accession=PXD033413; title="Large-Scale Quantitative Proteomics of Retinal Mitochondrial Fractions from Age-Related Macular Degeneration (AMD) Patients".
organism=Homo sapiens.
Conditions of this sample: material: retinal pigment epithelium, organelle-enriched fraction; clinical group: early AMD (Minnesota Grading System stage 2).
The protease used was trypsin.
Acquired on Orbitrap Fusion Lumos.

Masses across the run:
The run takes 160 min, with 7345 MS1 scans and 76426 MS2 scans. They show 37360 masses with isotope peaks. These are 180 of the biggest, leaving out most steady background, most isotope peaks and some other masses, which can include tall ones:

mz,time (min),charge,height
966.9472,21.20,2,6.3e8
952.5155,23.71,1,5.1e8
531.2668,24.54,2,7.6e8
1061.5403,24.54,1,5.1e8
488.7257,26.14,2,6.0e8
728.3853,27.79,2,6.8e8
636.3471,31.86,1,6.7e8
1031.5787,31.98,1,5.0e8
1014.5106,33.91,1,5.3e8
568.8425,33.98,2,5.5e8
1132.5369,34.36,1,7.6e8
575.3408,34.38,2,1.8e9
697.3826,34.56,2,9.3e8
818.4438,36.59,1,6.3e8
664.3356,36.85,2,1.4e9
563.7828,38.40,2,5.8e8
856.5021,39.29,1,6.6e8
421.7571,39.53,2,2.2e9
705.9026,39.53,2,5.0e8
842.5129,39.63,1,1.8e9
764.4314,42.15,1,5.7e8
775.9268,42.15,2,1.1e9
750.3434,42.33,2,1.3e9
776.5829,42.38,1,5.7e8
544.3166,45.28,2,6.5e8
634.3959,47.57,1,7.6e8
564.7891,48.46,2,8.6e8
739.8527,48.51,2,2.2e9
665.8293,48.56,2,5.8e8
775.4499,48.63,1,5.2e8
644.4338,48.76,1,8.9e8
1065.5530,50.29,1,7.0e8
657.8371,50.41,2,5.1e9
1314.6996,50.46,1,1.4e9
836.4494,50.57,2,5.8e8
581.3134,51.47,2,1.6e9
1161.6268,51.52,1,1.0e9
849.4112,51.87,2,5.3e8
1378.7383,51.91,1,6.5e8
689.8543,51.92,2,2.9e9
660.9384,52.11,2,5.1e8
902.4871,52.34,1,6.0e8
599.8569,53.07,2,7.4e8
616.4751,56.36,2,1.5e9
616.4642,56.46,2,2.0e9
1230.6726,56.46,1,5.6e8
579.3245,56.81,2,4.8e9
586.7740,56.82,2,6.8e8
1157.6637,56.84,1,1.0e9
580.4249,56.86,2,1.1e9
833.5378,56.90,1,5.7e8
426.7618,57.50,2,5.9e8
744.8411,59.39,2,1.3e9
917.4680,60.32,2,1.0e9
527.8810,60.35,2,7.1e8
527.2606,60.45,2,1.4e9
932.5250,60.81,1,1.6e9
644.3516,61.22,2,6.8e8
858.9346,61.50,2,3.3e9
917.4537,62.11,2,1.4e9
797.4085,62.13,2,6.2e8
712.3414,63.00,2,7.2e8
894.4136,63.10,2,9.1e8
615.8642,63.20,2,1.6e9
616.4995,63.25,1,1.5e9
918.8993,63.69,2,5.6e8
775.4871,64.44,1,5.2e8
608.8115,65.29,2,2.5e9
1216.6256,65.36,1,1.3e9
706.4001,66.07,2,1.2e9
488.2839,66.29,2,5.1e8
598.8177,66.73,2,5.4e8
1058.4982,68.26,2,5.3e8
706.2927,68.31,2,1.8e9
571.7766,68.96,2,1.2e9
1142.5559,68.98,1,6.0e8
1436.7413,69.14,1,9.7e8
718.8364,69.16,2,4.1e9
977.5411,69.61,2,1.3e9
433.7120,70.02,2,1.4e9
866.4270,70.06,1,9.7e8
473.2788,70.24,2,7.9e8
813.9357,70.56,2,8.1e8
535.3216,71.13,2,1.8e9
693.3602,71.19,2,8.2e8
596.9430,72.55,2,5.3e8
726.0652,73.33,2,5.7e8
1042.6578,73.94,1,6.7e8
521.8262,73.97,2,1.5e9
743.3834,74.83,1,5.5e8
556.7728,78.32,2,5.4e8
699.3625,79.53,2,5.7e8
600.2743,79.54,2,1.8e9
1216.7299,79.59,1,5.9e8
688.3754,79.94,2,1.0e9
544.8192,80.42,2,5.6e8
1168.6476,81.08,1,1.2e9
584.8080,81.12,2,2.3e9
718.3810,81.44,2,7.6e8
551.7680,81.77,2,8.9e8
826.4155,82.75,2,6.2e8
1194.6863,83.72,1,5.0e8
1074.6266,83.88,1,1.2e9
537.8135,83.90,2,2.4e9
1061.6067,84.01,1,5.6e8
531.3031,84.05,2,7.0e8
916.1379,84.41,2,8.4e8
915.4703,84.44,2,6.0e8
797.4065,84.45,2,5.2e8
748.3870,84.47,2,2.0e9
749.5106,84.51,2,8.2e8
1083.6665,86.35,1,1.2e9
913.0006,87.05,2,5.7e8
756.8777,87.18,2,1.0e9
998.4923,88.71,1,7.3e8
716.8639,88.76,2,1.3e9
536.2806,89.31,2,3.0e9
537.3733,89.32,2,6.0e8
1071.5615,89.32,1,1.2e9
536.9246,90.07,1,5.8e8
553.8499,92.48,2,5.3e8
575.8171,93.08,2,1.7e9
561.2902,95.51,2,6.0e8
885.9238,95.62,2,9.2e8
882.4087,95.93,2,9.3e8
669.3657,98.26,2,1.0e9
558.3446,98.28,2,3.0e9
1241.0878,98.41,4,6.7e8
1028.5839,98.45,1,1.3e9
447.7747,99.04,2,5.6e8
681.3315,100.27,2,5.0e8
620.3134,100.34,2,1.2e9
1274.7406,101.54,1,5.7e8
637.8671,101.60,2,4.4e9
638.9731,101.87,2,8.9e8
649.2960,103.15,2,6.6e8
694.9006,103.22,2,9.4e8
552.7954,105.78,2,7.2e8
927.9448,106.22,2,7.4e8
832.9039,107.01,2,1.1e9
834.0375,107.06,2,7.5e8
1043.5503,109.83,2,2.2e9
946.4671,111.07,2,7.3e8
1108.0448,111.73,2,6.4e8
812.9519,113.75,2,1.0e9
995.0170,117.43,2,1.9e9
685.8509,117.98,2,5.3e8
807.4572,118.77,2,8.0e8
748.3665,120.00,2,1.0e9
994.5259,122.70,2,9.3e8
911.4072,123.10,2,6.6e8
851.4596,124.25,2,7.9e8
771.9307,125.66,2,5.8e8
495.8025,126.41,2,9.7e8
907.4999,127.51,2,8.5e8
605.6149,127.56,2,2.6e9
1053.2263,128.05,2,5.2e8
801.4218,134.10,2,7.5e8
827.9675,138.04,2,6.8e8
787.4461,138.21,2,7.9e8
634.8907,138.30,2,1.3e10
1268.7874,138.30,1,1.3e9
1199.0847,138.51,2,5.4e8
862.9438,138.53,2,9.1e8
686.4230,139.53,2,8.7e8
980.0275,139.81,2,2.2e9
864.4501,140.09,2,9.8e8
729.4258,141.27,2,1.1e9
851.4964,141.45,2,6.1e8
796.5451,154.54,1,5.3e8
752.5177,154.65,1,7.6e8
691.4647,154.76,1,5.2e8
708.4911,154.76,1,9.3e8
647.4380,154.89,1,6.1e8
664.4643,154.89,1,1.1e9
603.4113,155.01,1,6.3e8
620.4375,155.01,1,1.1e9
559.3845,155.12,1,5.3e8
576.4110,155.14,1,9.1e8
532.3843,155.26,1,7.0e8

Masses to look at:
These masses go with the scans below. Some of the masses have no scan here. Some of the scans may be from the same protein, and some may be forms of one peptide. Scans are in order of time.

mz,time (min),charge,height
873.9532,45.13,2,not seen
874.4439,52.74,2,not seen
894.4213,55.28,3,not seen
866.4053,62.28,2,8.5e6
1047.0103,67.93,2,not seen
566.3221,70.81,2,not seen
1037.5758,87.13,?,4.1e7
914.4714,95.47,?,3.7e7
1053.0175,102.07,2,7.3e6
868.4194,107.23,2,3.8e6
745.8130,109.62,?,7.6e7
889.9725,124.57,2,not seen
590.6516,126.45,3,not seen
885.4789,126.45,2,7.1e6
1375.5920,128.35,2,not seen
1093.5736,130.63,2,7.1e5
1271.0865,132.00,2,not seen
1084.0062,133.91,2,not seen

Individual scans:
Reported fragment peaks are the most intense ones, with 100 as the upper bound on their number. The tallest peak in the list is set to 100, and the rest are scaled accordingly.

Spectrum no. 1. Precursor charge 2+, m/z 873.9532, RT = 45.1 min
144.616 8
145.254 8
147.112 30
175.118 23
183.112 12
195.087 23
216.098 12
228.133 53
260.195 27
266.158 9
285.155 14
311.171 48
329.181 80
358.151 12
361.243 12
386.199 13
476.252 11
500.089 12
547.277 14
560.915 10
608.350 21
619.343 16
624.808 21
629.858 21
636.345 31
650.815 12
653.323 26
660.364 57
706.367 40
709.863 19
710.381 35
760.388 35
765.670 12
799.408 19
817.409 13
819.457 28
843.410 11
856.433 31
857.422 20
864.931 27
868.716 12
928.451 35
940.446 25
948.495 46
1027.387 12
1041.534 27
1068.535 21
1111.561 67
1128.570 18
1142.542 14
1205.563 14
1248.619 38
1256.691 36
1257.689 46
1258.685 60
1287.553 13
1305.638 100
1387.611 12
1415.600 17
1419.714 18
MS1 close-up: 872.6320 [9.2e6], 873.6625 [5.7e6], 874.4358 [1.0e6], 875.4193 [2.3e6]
Ranked matches:
1) LNTIGHYEISNGSTIK, probability 0.99
Protein: Plexin-C1 (PLXNC1, O60486)
Peak identities: 147.112 [y1], 195.087 [GH internal], 216.098 [NT internal], 228.133 [b2], 260.195 [y2], 311.171 [b3-H2O], 329.181 [b3], 358.151 [GHY internal], 361.243 [y3], 547.277 [y10-H2O++], 608.350 [a6], 619.343 [y6], 624.808 [y11++], 636.345 [b6], 653.323 [y12++], 706.367 [y7], 709.863 [y13++], 760.388 [y14++], 799.408 [b7], 817.409 [y15++], 819.457 [y8], 928.451 [b8], 948.495 [y9], 1041.534 [b9], 1111.561 [y10], 1128.570 [b10], 1248.619 [y11], 1305.638 [y12]

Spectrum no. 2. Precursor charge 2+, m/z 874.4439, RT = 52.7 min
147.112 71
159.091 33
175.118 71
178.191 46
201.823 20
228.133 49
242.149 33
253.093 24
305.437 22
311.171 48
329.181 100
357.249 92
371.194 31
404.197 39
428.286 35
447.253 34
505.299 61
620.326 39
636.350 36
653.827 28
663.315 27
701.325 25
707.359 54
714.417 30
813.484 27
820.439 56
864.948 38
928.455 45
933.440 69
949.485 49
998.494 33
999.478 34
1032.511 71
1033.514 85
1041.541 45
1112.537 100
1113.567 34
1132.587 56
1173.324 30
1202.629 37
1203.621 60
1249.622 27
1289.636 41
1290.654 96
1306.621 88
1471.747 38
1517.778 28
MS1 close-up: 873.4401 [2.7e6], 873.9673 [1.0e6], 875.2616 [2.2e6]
Relative to scan 1, the neutral mass is about 0.98 Da heavier. Shared peaks include scan 1's b2, b3, b6, b8, b9 and y1. Moved by the same mass: that scan's y6 to 620.326, y7 to 707.359, y8 to 820.439, y9 to 949.485, y10 to 1112.537.
Ranked matches:
1) LNTIGHYEISN(deam)GSTIK, probability 0.98
Protein: Plexin-C1 (PLXNC1, O60486)
Peak identities: 147.112 [y1], 228.133 [b2], 311.171 [b3-H2O], 329.181 [b3], 505.299 [y5], 620.326 [y6], 636.350 [b6], 653.827 [y12++], 707.359 [y7], 820.439 [y8], 928.455 [b8], 949.485 [y9], 1041.541 [b9], 1112.537 [y10], 1249.622 [y11], 1306.621 [y12]

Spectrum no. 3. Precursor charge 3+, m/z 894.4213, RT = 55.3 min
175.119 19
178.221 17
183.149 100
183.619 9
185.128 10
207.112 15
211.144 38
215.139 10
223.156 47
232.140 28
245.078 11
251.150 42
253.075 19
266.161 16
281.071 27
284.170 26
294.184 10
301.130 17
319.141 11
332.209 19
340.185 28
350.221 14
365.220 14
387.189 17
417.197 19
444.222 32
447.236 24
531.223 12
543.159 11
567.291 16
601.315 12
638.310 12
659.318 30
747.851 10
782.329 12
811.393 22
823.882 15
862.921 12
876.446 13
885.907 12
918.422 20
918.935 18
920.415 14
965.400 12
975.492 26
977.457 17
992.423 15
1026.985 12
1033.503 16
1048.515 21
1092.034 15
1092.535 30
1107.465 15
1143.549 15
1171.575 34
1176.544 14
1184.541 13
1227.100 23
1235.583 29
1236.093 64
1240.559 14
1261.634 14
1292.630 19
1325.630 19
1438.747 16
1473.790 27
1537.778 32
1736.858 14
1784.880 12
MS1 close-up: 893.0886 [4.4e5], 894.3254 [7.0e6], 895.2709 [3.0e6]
Ranked matches:
1) IAQSTEVLFQGQASLDC(cam)GHGHPDGR with an M+1 precursor, probability 0.90
Protein: Plexin-C1 (PLXNC1, O60486)
Peak identities: 175.119 [y1], 185.128 [b2], 232.140 [y2], 444.222 [y4], 638.310 [y6], 782.329 [y15++], 992.423 [y9], 1184.541 [y22++]

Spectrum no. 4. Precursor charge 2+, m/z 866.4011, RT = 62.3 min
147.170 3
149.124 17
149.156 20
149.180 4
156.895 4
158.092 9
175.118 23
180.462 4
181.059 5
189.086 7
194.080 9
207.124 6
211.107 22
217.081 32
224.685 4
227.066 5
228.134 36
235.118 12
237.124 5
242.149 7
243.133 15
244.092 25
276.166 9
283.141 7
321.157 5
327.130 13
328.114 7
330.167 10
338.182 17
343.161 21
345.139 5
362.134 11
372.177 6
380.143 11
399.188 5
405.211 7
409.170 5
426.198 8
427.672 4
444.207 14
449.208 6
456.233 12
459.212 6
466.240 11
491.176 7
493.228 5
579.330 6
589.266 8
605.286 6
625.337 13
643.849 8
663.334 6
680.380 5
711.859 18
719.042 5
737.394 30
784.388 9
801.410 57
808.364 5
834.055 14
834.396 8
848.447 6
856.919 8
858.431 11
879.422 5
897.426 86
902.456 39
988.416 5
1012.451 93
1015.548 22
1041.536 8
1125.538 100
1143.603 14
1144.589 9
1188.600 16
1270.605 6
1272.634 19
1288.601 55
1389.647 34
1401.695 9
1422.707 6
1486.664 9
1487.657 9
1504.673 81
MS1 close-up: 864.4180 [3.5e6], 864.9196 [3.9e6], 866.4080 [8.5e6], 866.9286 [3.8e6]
Ranked matches:
1) VQDTYLDC(cam)GTLQYR, probability 0.99
Protein: Plexin-C1 (PLXNC1, O60486)
Peak identities: 158.092 [y1-NH3], 175.118 [y1], 211.107 [b2-NH3], 228.134 [b2], 242.149 [LQ internal], 244.092 [QD internal], 321.157 [y2-NH3], 327.130 [QDT-H2O internal], 338.182 [y2], 343.161 [b3], 345.139 [QDT internal], 362.134 [DTY-H2O internal], 380.143 [DTY internal], 426.198 [b4-H2O], 444.207 [b4], 466.240 [y3], 493.228 [DTYL internal], 579.330 [y4], 589.266 [b5-H2O], 680.380 [y5], 737.394 [y6], 808.364 [y13-NH3++], 879.422 [y7-H2O], 897.426 [y7], 1012.451 [y8], 1125.538 [y9], 1288.601 [y10], 1389.647 [y11], 1486.664 [y12-H2O], 1487.657 [y12-NH3], 1504.673 [y12]
Another precursor seems to contribute: SELEEQLTPVAEETR (2+, m/z 865.92): 217.081 [b2], 276.166 [y2], 330.167 [b3], 405.211 [y3], 459.212 [b4], 605.286 [y5], 801.410 [y7], 902.456 [y8], 1015.548 [y9], 1143.603 [y10], 1272.634 [y11]

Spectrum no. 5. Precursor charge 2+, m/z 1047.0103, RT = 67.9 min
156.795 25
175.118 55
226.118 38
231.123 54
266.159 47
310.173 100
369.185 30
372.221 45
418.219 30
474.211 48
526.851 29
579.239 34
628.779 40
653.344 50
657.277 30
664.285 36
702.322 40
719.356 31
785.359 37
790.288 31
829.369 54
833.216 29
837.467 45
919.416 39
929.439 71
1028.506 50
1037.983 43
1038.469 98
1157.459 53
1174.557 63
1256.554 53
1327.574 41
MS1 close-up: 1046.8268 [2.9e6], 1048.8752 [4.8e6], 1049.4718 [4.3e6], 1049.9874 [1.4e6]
Ranked matches:
1) KHENEFNEEVALTEIYK, probability 0.90
Protein: Plexin-C1 (PLXNC1, O60486)
Peak identities: 266.159 [b2], 310.173 [y2], 579.239 [b9++], 628.779 [b10++], 653.344 [y5], 664.285 [b11++], 719.356 [y12-H2O++], 785.359 [b6], 837.467 [y7], 1037.983 [precursor-H2O++], 1157.459 [b9], 1256.554 [b10], 1327.574 [b11]

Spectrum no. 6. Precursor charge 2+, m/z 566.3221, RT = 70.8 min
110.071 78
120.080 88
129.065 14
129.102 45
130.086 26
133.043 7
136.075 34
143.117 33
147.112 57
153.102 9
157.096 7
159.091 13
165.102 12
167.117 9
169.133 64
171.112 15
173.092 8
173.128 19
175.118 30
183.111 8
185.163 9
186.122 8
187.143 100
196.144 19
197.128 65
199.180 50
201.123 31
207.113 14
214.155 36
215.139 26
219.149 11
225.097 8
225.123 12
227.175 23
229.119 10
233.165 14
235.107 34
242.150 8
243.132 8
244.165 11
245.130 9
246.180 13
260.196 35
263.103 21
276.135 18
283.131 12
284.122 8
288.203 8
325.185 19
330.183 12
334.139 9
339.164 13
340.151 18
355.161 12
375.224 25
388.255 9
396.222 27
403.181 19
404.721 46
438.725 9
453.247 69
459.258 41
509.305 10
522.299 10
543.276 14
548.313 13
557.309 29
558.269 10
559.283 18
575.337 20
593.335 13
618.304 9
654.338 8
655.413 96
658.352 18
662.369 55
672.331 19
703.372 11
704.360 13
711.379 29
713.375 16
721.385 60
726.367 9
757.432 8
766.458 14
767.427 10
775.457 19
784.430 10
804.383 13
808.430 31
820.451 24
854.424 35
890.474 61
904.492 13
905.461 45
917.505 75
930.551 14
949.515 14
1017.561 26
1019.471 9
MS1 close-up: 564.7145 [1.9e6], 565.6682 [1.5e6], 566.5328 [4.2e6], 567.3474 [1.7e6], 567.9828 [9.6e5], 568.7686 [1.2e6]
Ranked matches:
1) TIPVQAFEVK, probability 0.99
Protein: Phosphatidylinositol 3,4,5-trisphosphate 5-phosphatase 2 (INPPL1, O15357)
Peak identities: 120.080 [imm(F)], 129.102 [y1-H2O], 130.086 [y1-NH3], 147.112 [y1], 187.143 [a2], 197.128 [b2-H2O], 215.139 [b2], 246.180 [y2], 325.185 [PVQ internal], 375.224 [y3], 396.222 [PVQA internal], 459.258 [y8++], 522.299 [y4], 557.309 [precursor-H2O++], 593.335 [y5], 672.331 [PVQAFE internal], 703.372 [y6-H2O], 704.360 [y6-NH3], 721.385 [y6], 757.432 [b7], 820.451 [y7], 917.505 [y8]

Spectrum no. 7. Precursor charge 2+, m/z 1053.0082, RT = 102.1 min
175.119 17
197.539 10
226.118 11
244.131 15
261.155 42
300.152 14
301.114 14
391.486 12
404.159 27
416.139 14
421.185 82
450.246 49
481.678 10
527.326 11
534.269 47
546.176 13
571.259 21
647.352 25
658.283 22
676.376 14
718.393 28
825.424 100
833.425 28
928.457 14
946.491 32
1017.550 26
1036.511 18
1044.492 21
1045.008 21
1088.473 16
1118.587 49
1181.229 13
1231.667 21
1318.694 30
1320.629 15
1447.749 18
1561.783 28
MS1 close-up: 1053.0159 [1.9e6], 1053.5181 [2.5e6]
Ranked matches:
1) DANDKNESLTALDALIC(cam)NK, probability 0.99
Protein: Plexin-C1 (PLXNC1, O60486)
Peak identities: 244.131 [y2-NH3], 261.155 [y2], 300.152 [ALD internal], 301.114 [b3], 404.159 [y3-NH3], 416.139 [b4], 421.185 [y3], 534.269 [y4], 571.259 [b11-H2O++], 647.352 [y5], 658.283 [b6], 718.393 [y6], 833.425 [y7], 946.491 [y8], 1017.550 [y9], 1044.492 [precursor-NH3++], 1088.473 [b10], 1118.587 [y10], 1231.667 [y11], 1318.694 [y12], 1447.749 [y13], 1561.783 [y14]

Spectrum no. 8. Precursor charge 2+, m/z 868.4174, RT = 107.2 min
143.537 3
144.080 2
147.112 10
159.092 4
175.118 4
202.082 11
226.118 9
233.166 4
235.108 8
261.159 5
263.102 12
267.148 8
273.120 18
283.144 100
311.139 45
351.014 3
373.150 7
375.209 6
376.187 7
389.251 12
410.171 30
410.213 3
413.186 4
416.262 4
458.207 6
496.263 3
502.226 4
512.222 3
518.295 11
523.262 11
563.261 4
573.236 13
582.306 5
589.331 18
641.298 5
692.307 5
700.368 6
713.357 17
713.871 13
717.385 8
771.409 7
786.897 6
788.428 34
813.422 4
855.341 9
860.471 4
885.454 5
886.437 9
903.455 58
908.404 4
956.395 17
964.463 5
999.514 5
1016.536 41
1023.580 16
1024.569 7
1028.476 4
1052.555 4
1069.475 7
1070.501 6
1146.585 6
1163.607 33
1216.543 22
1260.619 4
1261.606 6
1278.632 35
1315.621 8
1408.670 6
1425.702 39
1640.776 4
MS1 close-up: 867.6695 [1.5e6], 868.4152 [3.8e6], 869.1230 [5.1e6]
Ranked matches:
1) YFFDFLDAQAENKK, probability 0.99
Protein: Plexin-C1 (PLXNC1, O60486)
Peak identities: 147.112 [y1], 233.166 [FL-CO internal], 235.108 [FD-CO internal], 261.159 [FL internal], 263.102 [FD internal], 283.144 [a2], 311.139 [b2], 376.187 [DFL internal], 389.251 [y3], 410.171 [FFD internal], 458.207 [b3], 518.295 [y4], 573.236 [b4], 582.306 [y10++], 589.331 [y5], 700.368 [y6-NH3], 713.357 [y12++], 717.385 [y6], 771.409 [y7-NH3], 786.897 [y13++], 788.428 [y7], 886.437 [y8-NH3], 903.455 [y8], 999.514 [y9-NH3], 1016.536 [y9], 1146.585 [y10-NH3], 1163.607 [y10], 1260.619 [y11-H2O], 1261.606 [y11-NH3], 1278.632 [y11], 1408.670 [y12-NH3], 1425.702 [y12]

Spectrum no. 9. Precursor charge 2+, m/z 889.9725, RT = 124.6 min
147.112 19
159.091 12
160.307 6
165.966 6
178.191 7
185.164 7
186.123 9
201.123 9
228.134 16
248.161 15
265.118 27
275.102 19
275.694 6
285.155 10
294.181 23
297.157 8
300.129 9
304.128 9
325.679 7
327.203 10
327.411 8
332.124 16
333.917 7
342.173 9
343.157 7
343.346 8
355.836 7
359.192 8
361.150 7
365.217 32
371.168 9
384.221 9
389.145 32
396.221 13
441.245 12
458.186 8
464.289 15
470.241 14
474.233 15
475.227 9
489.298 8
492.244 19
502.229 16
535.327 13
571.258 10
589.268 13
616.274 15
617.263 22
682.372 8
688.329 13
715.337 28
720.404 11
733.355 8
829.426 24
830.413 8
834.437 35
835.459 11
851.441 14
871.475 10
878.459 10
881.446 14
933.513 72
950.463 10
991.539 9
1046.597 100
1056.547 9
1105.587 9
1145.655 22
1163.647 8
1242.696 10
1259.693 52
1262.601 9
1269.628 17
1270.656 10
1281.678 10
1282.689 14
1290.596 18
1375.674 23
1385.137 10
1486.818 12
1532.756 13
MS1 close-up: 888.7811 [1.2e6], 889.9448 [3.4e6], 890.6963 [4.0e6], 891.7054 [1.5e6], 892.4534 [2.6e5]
Ranked matches:
1) EYGGLNVLVNNAAVAFK, probability 0.99
Protein: Carbonyl reductase [NADPH] 3 (CBR3, O75828)
Peak identities: 147.112 [y1], 228.134 [LN internal], 265.118 [a2], 275.102 [b2-H2O], 285.155 [GLN internal], 294.181 [y2], 300.129 [NNA internal], 327.203 [LNV internal], 332.124 [b3-H2O], 365.217 [y3], 371.168 [NNAA internal], 384.221 [GLNV internal], 389.145 [b4-H2O], 441.245 [LVNN internal], 464.289 [y4], 502.229 [b5-H2O], 535.327 [y5], 616.274 [b6-H2O], 617.263 [b6-NH3], 715.337 [b7-H2O], 720.404 [y7], 733.355 [b7], 834.437 [y8], 881.446 [precursor-NH3++], 933.513 [y9], 1046.597 [y10], 1145.655 [y11], 1242.696 [y12-NH3], 1259.693 [y12], 1486.818 [y15]

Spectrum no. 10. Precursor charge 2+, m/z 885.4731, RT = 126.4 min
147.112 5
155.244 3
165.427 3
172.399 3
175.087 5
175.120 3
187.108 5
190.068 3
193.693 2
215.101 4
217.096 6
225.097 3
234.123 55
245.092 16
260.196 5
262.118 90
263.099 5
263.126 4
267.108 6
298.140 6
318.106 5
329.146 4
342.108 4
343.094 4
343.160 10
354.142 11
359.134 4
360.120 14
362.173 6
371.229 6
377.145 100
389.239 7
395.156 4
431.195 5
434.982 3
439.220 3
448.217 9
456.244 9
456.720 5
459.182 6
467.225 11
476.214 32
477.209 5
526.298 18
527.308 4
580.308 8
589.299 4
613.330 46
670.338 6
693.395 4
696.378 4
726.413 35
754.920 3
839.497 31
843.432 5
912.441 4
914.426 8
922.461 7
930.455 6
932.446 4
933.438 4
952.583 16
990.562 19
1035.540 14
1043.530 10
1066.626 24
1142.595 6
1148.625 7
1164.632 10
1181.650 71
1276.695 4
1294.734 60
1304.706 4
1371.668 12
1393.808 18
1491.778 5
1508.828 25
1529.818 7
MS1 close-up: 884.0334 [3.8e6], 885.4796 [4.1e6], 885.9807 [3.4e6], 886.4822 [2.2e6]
Ranked matches:
1) NFDVIDNLIISHELK, probability 0.99
Protein: Plexin-C1 (PLXNC1, O60486)
Peak identities: 147.112 [y1], 187.108 [DV-CO internal], 215.101 [DV internal], 225.097 [SH internal], 234.123 [a2], 245.092 [b2-NH3], 260.196 [y2], 262.118 [b2], 267.108 [HE internal], 343.160 [IDN internal], 354.142 [SHE internal], 359.134 [b3-H2O], 360.120 [b3-NH3], 362.173 [FDV internal], 371.229 [y3-H2O], 377.145 [b3], 389.239 [y3], 448.217 [a4], 456.244 [IDNL internal], 459.182 [b4-NH3], 467.225 [ISHE internal], 476.214 [b4], 526.298 [y4], 589.299 [b5], 613.330 [y5], 726.413 [y6], 754.920 [y13++], 839.497 [y7], 914.426 [b8-NH3], 952.583 [y8], 1066.626 [y9], 1164.632 [y10-NH3], 1181.650 [y10], 1294.734 [y11], 1393.808 [y12], 1508.828 [y13]

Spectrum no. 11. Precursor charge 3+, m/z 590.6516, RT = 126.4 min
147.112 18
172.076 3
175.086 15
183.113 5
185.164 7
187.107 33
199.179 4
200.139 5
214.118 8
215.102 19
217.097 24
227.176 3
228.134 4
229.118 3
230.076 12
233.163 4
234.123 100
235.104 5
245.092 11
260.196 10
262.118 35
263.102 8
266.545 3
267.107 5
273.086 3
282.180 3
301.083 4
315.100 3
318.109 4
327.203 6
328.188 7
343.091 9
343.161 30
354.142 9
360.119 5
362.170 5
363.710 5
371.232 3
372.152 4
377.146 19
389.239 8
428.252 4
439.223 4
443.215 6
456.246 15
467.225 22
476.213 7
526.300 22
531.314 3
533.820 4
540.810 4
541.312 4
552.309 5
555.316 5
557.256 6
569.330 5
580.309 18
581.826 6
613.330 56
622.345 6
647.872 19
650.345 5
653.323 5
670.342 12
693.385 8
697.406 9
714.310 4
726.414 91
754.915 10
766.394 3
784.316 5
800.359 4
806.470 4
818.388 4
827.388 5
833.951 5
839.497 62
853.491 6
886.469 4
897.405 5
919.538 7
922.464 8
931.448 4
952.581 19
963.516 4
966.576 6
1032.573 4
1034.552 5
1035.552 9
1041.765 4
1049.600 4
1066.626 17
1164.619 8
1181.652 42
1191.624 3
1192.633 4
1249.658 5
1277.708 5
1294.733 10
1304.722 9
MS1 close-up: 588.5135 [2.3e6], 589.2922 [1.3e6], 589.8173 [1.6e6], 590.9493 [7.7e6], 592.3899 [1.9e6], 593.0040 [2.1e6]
The same neutral mass as scan 10, at another charge and at about the same time. The peaks in common include scan 10's y5, y6, y7, y8, y9, y10, y11 and y13++.
Ranked matches:
1) NFDVIDNLIISHELK, probability 0.99
Protein: Plexin-C1 (PLXNC1, O60486)
Peak identities: 147.112 [y1], 187.107 [DV-CO internal], 199.179 [LI-CO internal], 200.139 [NL-CO internal], 215.102 [DV internal], 227.176 [LI internal], 228.134 [NL internal], 229.118 [ID internal], 230.076 [DN internal], 234.123 [a2], 245.092 [b2-NH3], 260.196 [y2], 262.118 [b2], 263.102 [FD internal], 267.107 [HE internal], 328.188 [DVI internal], 343.161 [IDN internal], 354.142 [SHE internal], 360.119 [b3-NH3], 362.170 [FDV internal], 363.710 [y6++], 371.232 [y3-H2O], 377.146 [b3], 389.239 [y3], 443.215 [DVID internal], 456.246 [IDNL internal], 467.225 [ISHE internal], 476.213 [b4], 526.300 [y4], 533.820 [y9++], 613.330 [y5], 647.872 [y11++], 697.406 [y12++], 726.414 [y6], 754.915 [y13++], 800.359 [b7-H2O], 839.497 [y7], 931.448 [b8], 952.581 [y8], 1049.600 [y9-NH3], 1066.626 [y9], 1164.619 [y10-NH3], 1181.652 [y10], 1277.708 [y11-NH3], 1294.733 [y11]

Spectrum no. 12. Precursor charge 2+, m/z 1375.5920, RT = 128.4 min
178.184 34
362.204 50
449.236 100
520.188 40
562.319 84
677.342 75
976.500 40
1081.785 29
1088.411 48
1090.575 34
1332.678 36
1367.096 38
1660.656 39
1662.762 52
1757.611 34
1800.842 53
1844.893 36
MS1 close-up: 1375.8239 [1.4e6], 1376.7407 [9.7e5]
Ranked matches:
1) C(cam)TFQ(-nh3)GDC(cam)VHSENLENWLDISSGAK, probability 0.35
Protein: Plexin-C1 (PLXNC1, O60486), if the peptide is right
Peak identities: 362.204 [y4], 449.236 [y5], 520.188 [b4], 562.319 [y6], 677.342 [y7], 976.500 [y9], 1088.411 [b9], 1332.678 [y12], 1367.096 [precursor-NH3++], 1660.656 [b14]

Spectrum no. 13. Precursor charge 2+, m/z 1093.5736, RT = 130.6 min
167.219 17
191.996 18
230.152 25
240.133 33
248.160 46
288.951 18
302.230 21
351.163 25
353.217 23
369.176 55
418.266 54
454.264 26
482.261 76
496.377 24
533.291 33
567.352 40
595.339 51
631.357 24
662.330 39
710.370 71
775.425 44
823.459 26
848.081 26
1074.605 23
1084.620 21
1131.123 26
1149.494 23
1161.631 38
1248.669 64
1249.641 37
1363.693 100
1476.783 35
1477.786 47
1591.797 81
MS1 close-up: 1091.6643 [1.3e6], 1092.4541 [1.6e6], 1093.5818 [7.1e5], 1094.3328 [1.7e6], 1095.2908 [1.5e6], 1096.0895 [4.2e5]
Ranked matches:
1) (pyro)-QKELLDIDSSSVILEDGITK, probability 0.99
Protein: Plexin-C1 (PLXNC1, O60486)
Peak identities: 230.152 [y2-H2O], 240.133 [b2], 248.160 [y2], 351.163 [b3-H2O], 369.176 [b3], 418.266 [y4], 454.264 [a4], 482.261 [b4], 533.291 [y5], 567.352 [a5], 595.339 [b5], 662.330 [y6], 710.370 [b6], 775.425 [y7], 823.459 [b7], 1074.605 [y10], 1161.631 [y11], 1248.669 [y12], 1363.693 [y13], 1476.783 [y14], 1477.786 [y14 iso1], 1591.797 [y15]

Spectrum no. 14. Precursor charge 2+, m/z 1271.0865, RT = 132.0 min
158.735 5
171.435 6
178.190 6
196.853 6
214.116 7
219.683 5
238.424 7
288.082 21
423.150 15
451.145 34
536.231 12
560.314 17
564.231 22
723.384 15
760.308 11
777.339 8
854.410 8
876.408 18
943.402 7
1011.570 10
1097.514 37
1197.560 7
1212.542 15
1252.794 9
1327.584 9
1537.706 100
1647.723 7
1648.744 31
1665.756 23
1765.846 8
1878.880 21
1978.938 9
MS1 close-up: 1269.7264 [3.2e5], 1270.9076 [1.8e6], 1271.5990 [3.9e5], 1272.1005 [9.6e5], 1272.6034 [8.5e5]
Ranked matches:
1) DGDYIVNVQPIDDGWMYGTVQR, probability 0.99
Protein: Isoform 2 of Nebulette (NEBL, O76041-2) (or a close relative)
Peak identities: 214.116 [VN internal], 288.082 [b3], 423.150 [a4], 451.145 [b4], 536.231 [a5], 560.314 [y5], 564.231 [b5], 723.384 [y6], 760.308 [b7-NH3], 777.339 [b7], 854.410 [y7], 876.408 [b8], 1097.514 [y9], 1212.542 [y10], 1327.584 [y11], 1537.706 [y13], 1648.744 [y14-NH3], 1665.756 [y14], 1878.880 [y16]

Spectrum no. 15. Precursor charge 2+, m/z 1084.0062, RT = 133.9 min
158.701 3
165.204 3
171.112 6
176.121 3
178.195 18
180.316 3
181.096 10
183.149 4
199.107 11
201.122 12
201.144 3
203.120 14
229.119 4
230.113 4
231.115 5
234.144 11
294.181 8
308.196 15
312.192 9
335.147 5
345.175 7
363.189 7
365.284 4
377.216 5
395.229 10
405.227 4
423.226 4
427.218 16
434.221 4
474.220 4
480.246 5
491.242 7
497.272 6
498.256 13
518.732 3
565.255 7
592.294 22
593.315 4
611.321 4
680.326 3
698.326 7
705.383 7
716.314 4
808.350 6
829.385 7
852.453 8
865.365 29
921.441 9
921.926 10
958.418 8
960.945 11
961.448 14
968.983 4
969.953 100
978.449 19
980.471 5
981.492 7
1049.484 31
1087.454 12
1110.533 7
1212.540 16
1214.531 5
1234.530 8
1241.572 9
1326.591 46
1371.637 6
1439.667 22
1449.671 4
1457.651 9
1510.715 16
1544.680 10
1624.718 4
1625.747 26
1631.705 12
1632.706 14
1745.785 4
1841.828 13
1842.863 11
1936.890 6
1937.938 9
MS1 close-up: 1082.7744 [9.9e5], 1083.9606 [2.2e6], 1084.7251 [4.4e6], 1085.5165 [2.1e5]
Ranked matches:
1) DLPPLSSSEMEEFLTQESK, probability 0.99
Protein: Plexin-C1 (PLXNC1, O60486)
Peak identities: 201.122 [a2], 229.119 [b2], 234.144 [y2], 308.196 [LPP internal], 345.175 [y3-H2O], 363.189 [y3], 395.229 [a4], 423.226 [b4], 474.220 [y4-NH3], 491.242 [y4], 592.294 [y5], 705.383 [y6], 852.453 [y7], 921.441 [y16++], 960.945 [y17-H2O++], 961.448 [y17-NH3++], 969.953 [y17++], 981.492 [y8], 1110.533 [y9], 1241.572 [y10], 1457.651 [y12], 1544.680 [y13], 1631.705 [y14], 1632.706 [y14 iso1], 1841.828 [y16]

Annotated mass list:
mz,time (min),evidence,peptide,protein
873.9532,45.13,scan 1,LNTIGHYEISNGSTIK,PLXNC1
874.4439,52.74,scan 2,LNTIGHYEISN(deam)GSTIK,PLXNC1
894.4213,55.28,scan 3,IAQSTEVLFQGQASLDC(cam)GHGHPDGR with an M+1 precursor,PLXNC1
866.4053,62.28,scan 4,VQDTYLDC(cam)GTLQYR,PLXNC1
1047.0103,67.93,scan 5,KHENEFNEEVALTEIYK,PLXNC1
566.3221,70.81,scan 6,TIPVQAFEVK,INPPL1
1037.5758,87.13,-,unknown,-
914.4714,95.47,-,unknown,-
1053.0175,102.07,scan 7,DANDKNESLTALDALIC(cam)NK,PLXNC1
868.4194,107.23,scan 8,YFFDFLDAQAENKK,PLXNC1
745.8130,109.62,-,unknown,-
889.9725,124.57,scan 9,EYGGLNVLVNNAAVAFK,CBR3
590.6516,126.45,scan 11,NFDVIDNLIISHELK,PLXNC1
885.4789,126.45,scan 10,NFDVIDNLIISHELK,PLXNC1
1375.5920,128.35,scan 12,C(cam)TFQ(-nh3)GDC(cam)VHSENLENWLDISSGAK (only a guess),"PLXNC1, if the peptide is right"
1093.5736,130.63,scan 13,(pyro)-QKELLDIDSSSVILEDGITK,PLXNC1
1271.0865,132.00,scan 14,DGDYIVNVQPIDDGWMYGTVQR,NEBL (or a close relative)
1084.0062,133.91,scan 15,DLPPLSSSEMEEFLTQESK,PLXNC1

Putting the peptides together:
- Scans 1, 2, 3, 4, 5, 7, 8, 10, 11, 13 and 15: 9 peptides of Plexin-C1 (PLXNC1, O60486). These scans cover residues 267-291, 778-792, 828-841, 1045-1063, 1266-1301, 1386-1399 and 1491-1526 of its 1568 residues. Scan 12 may belong here too.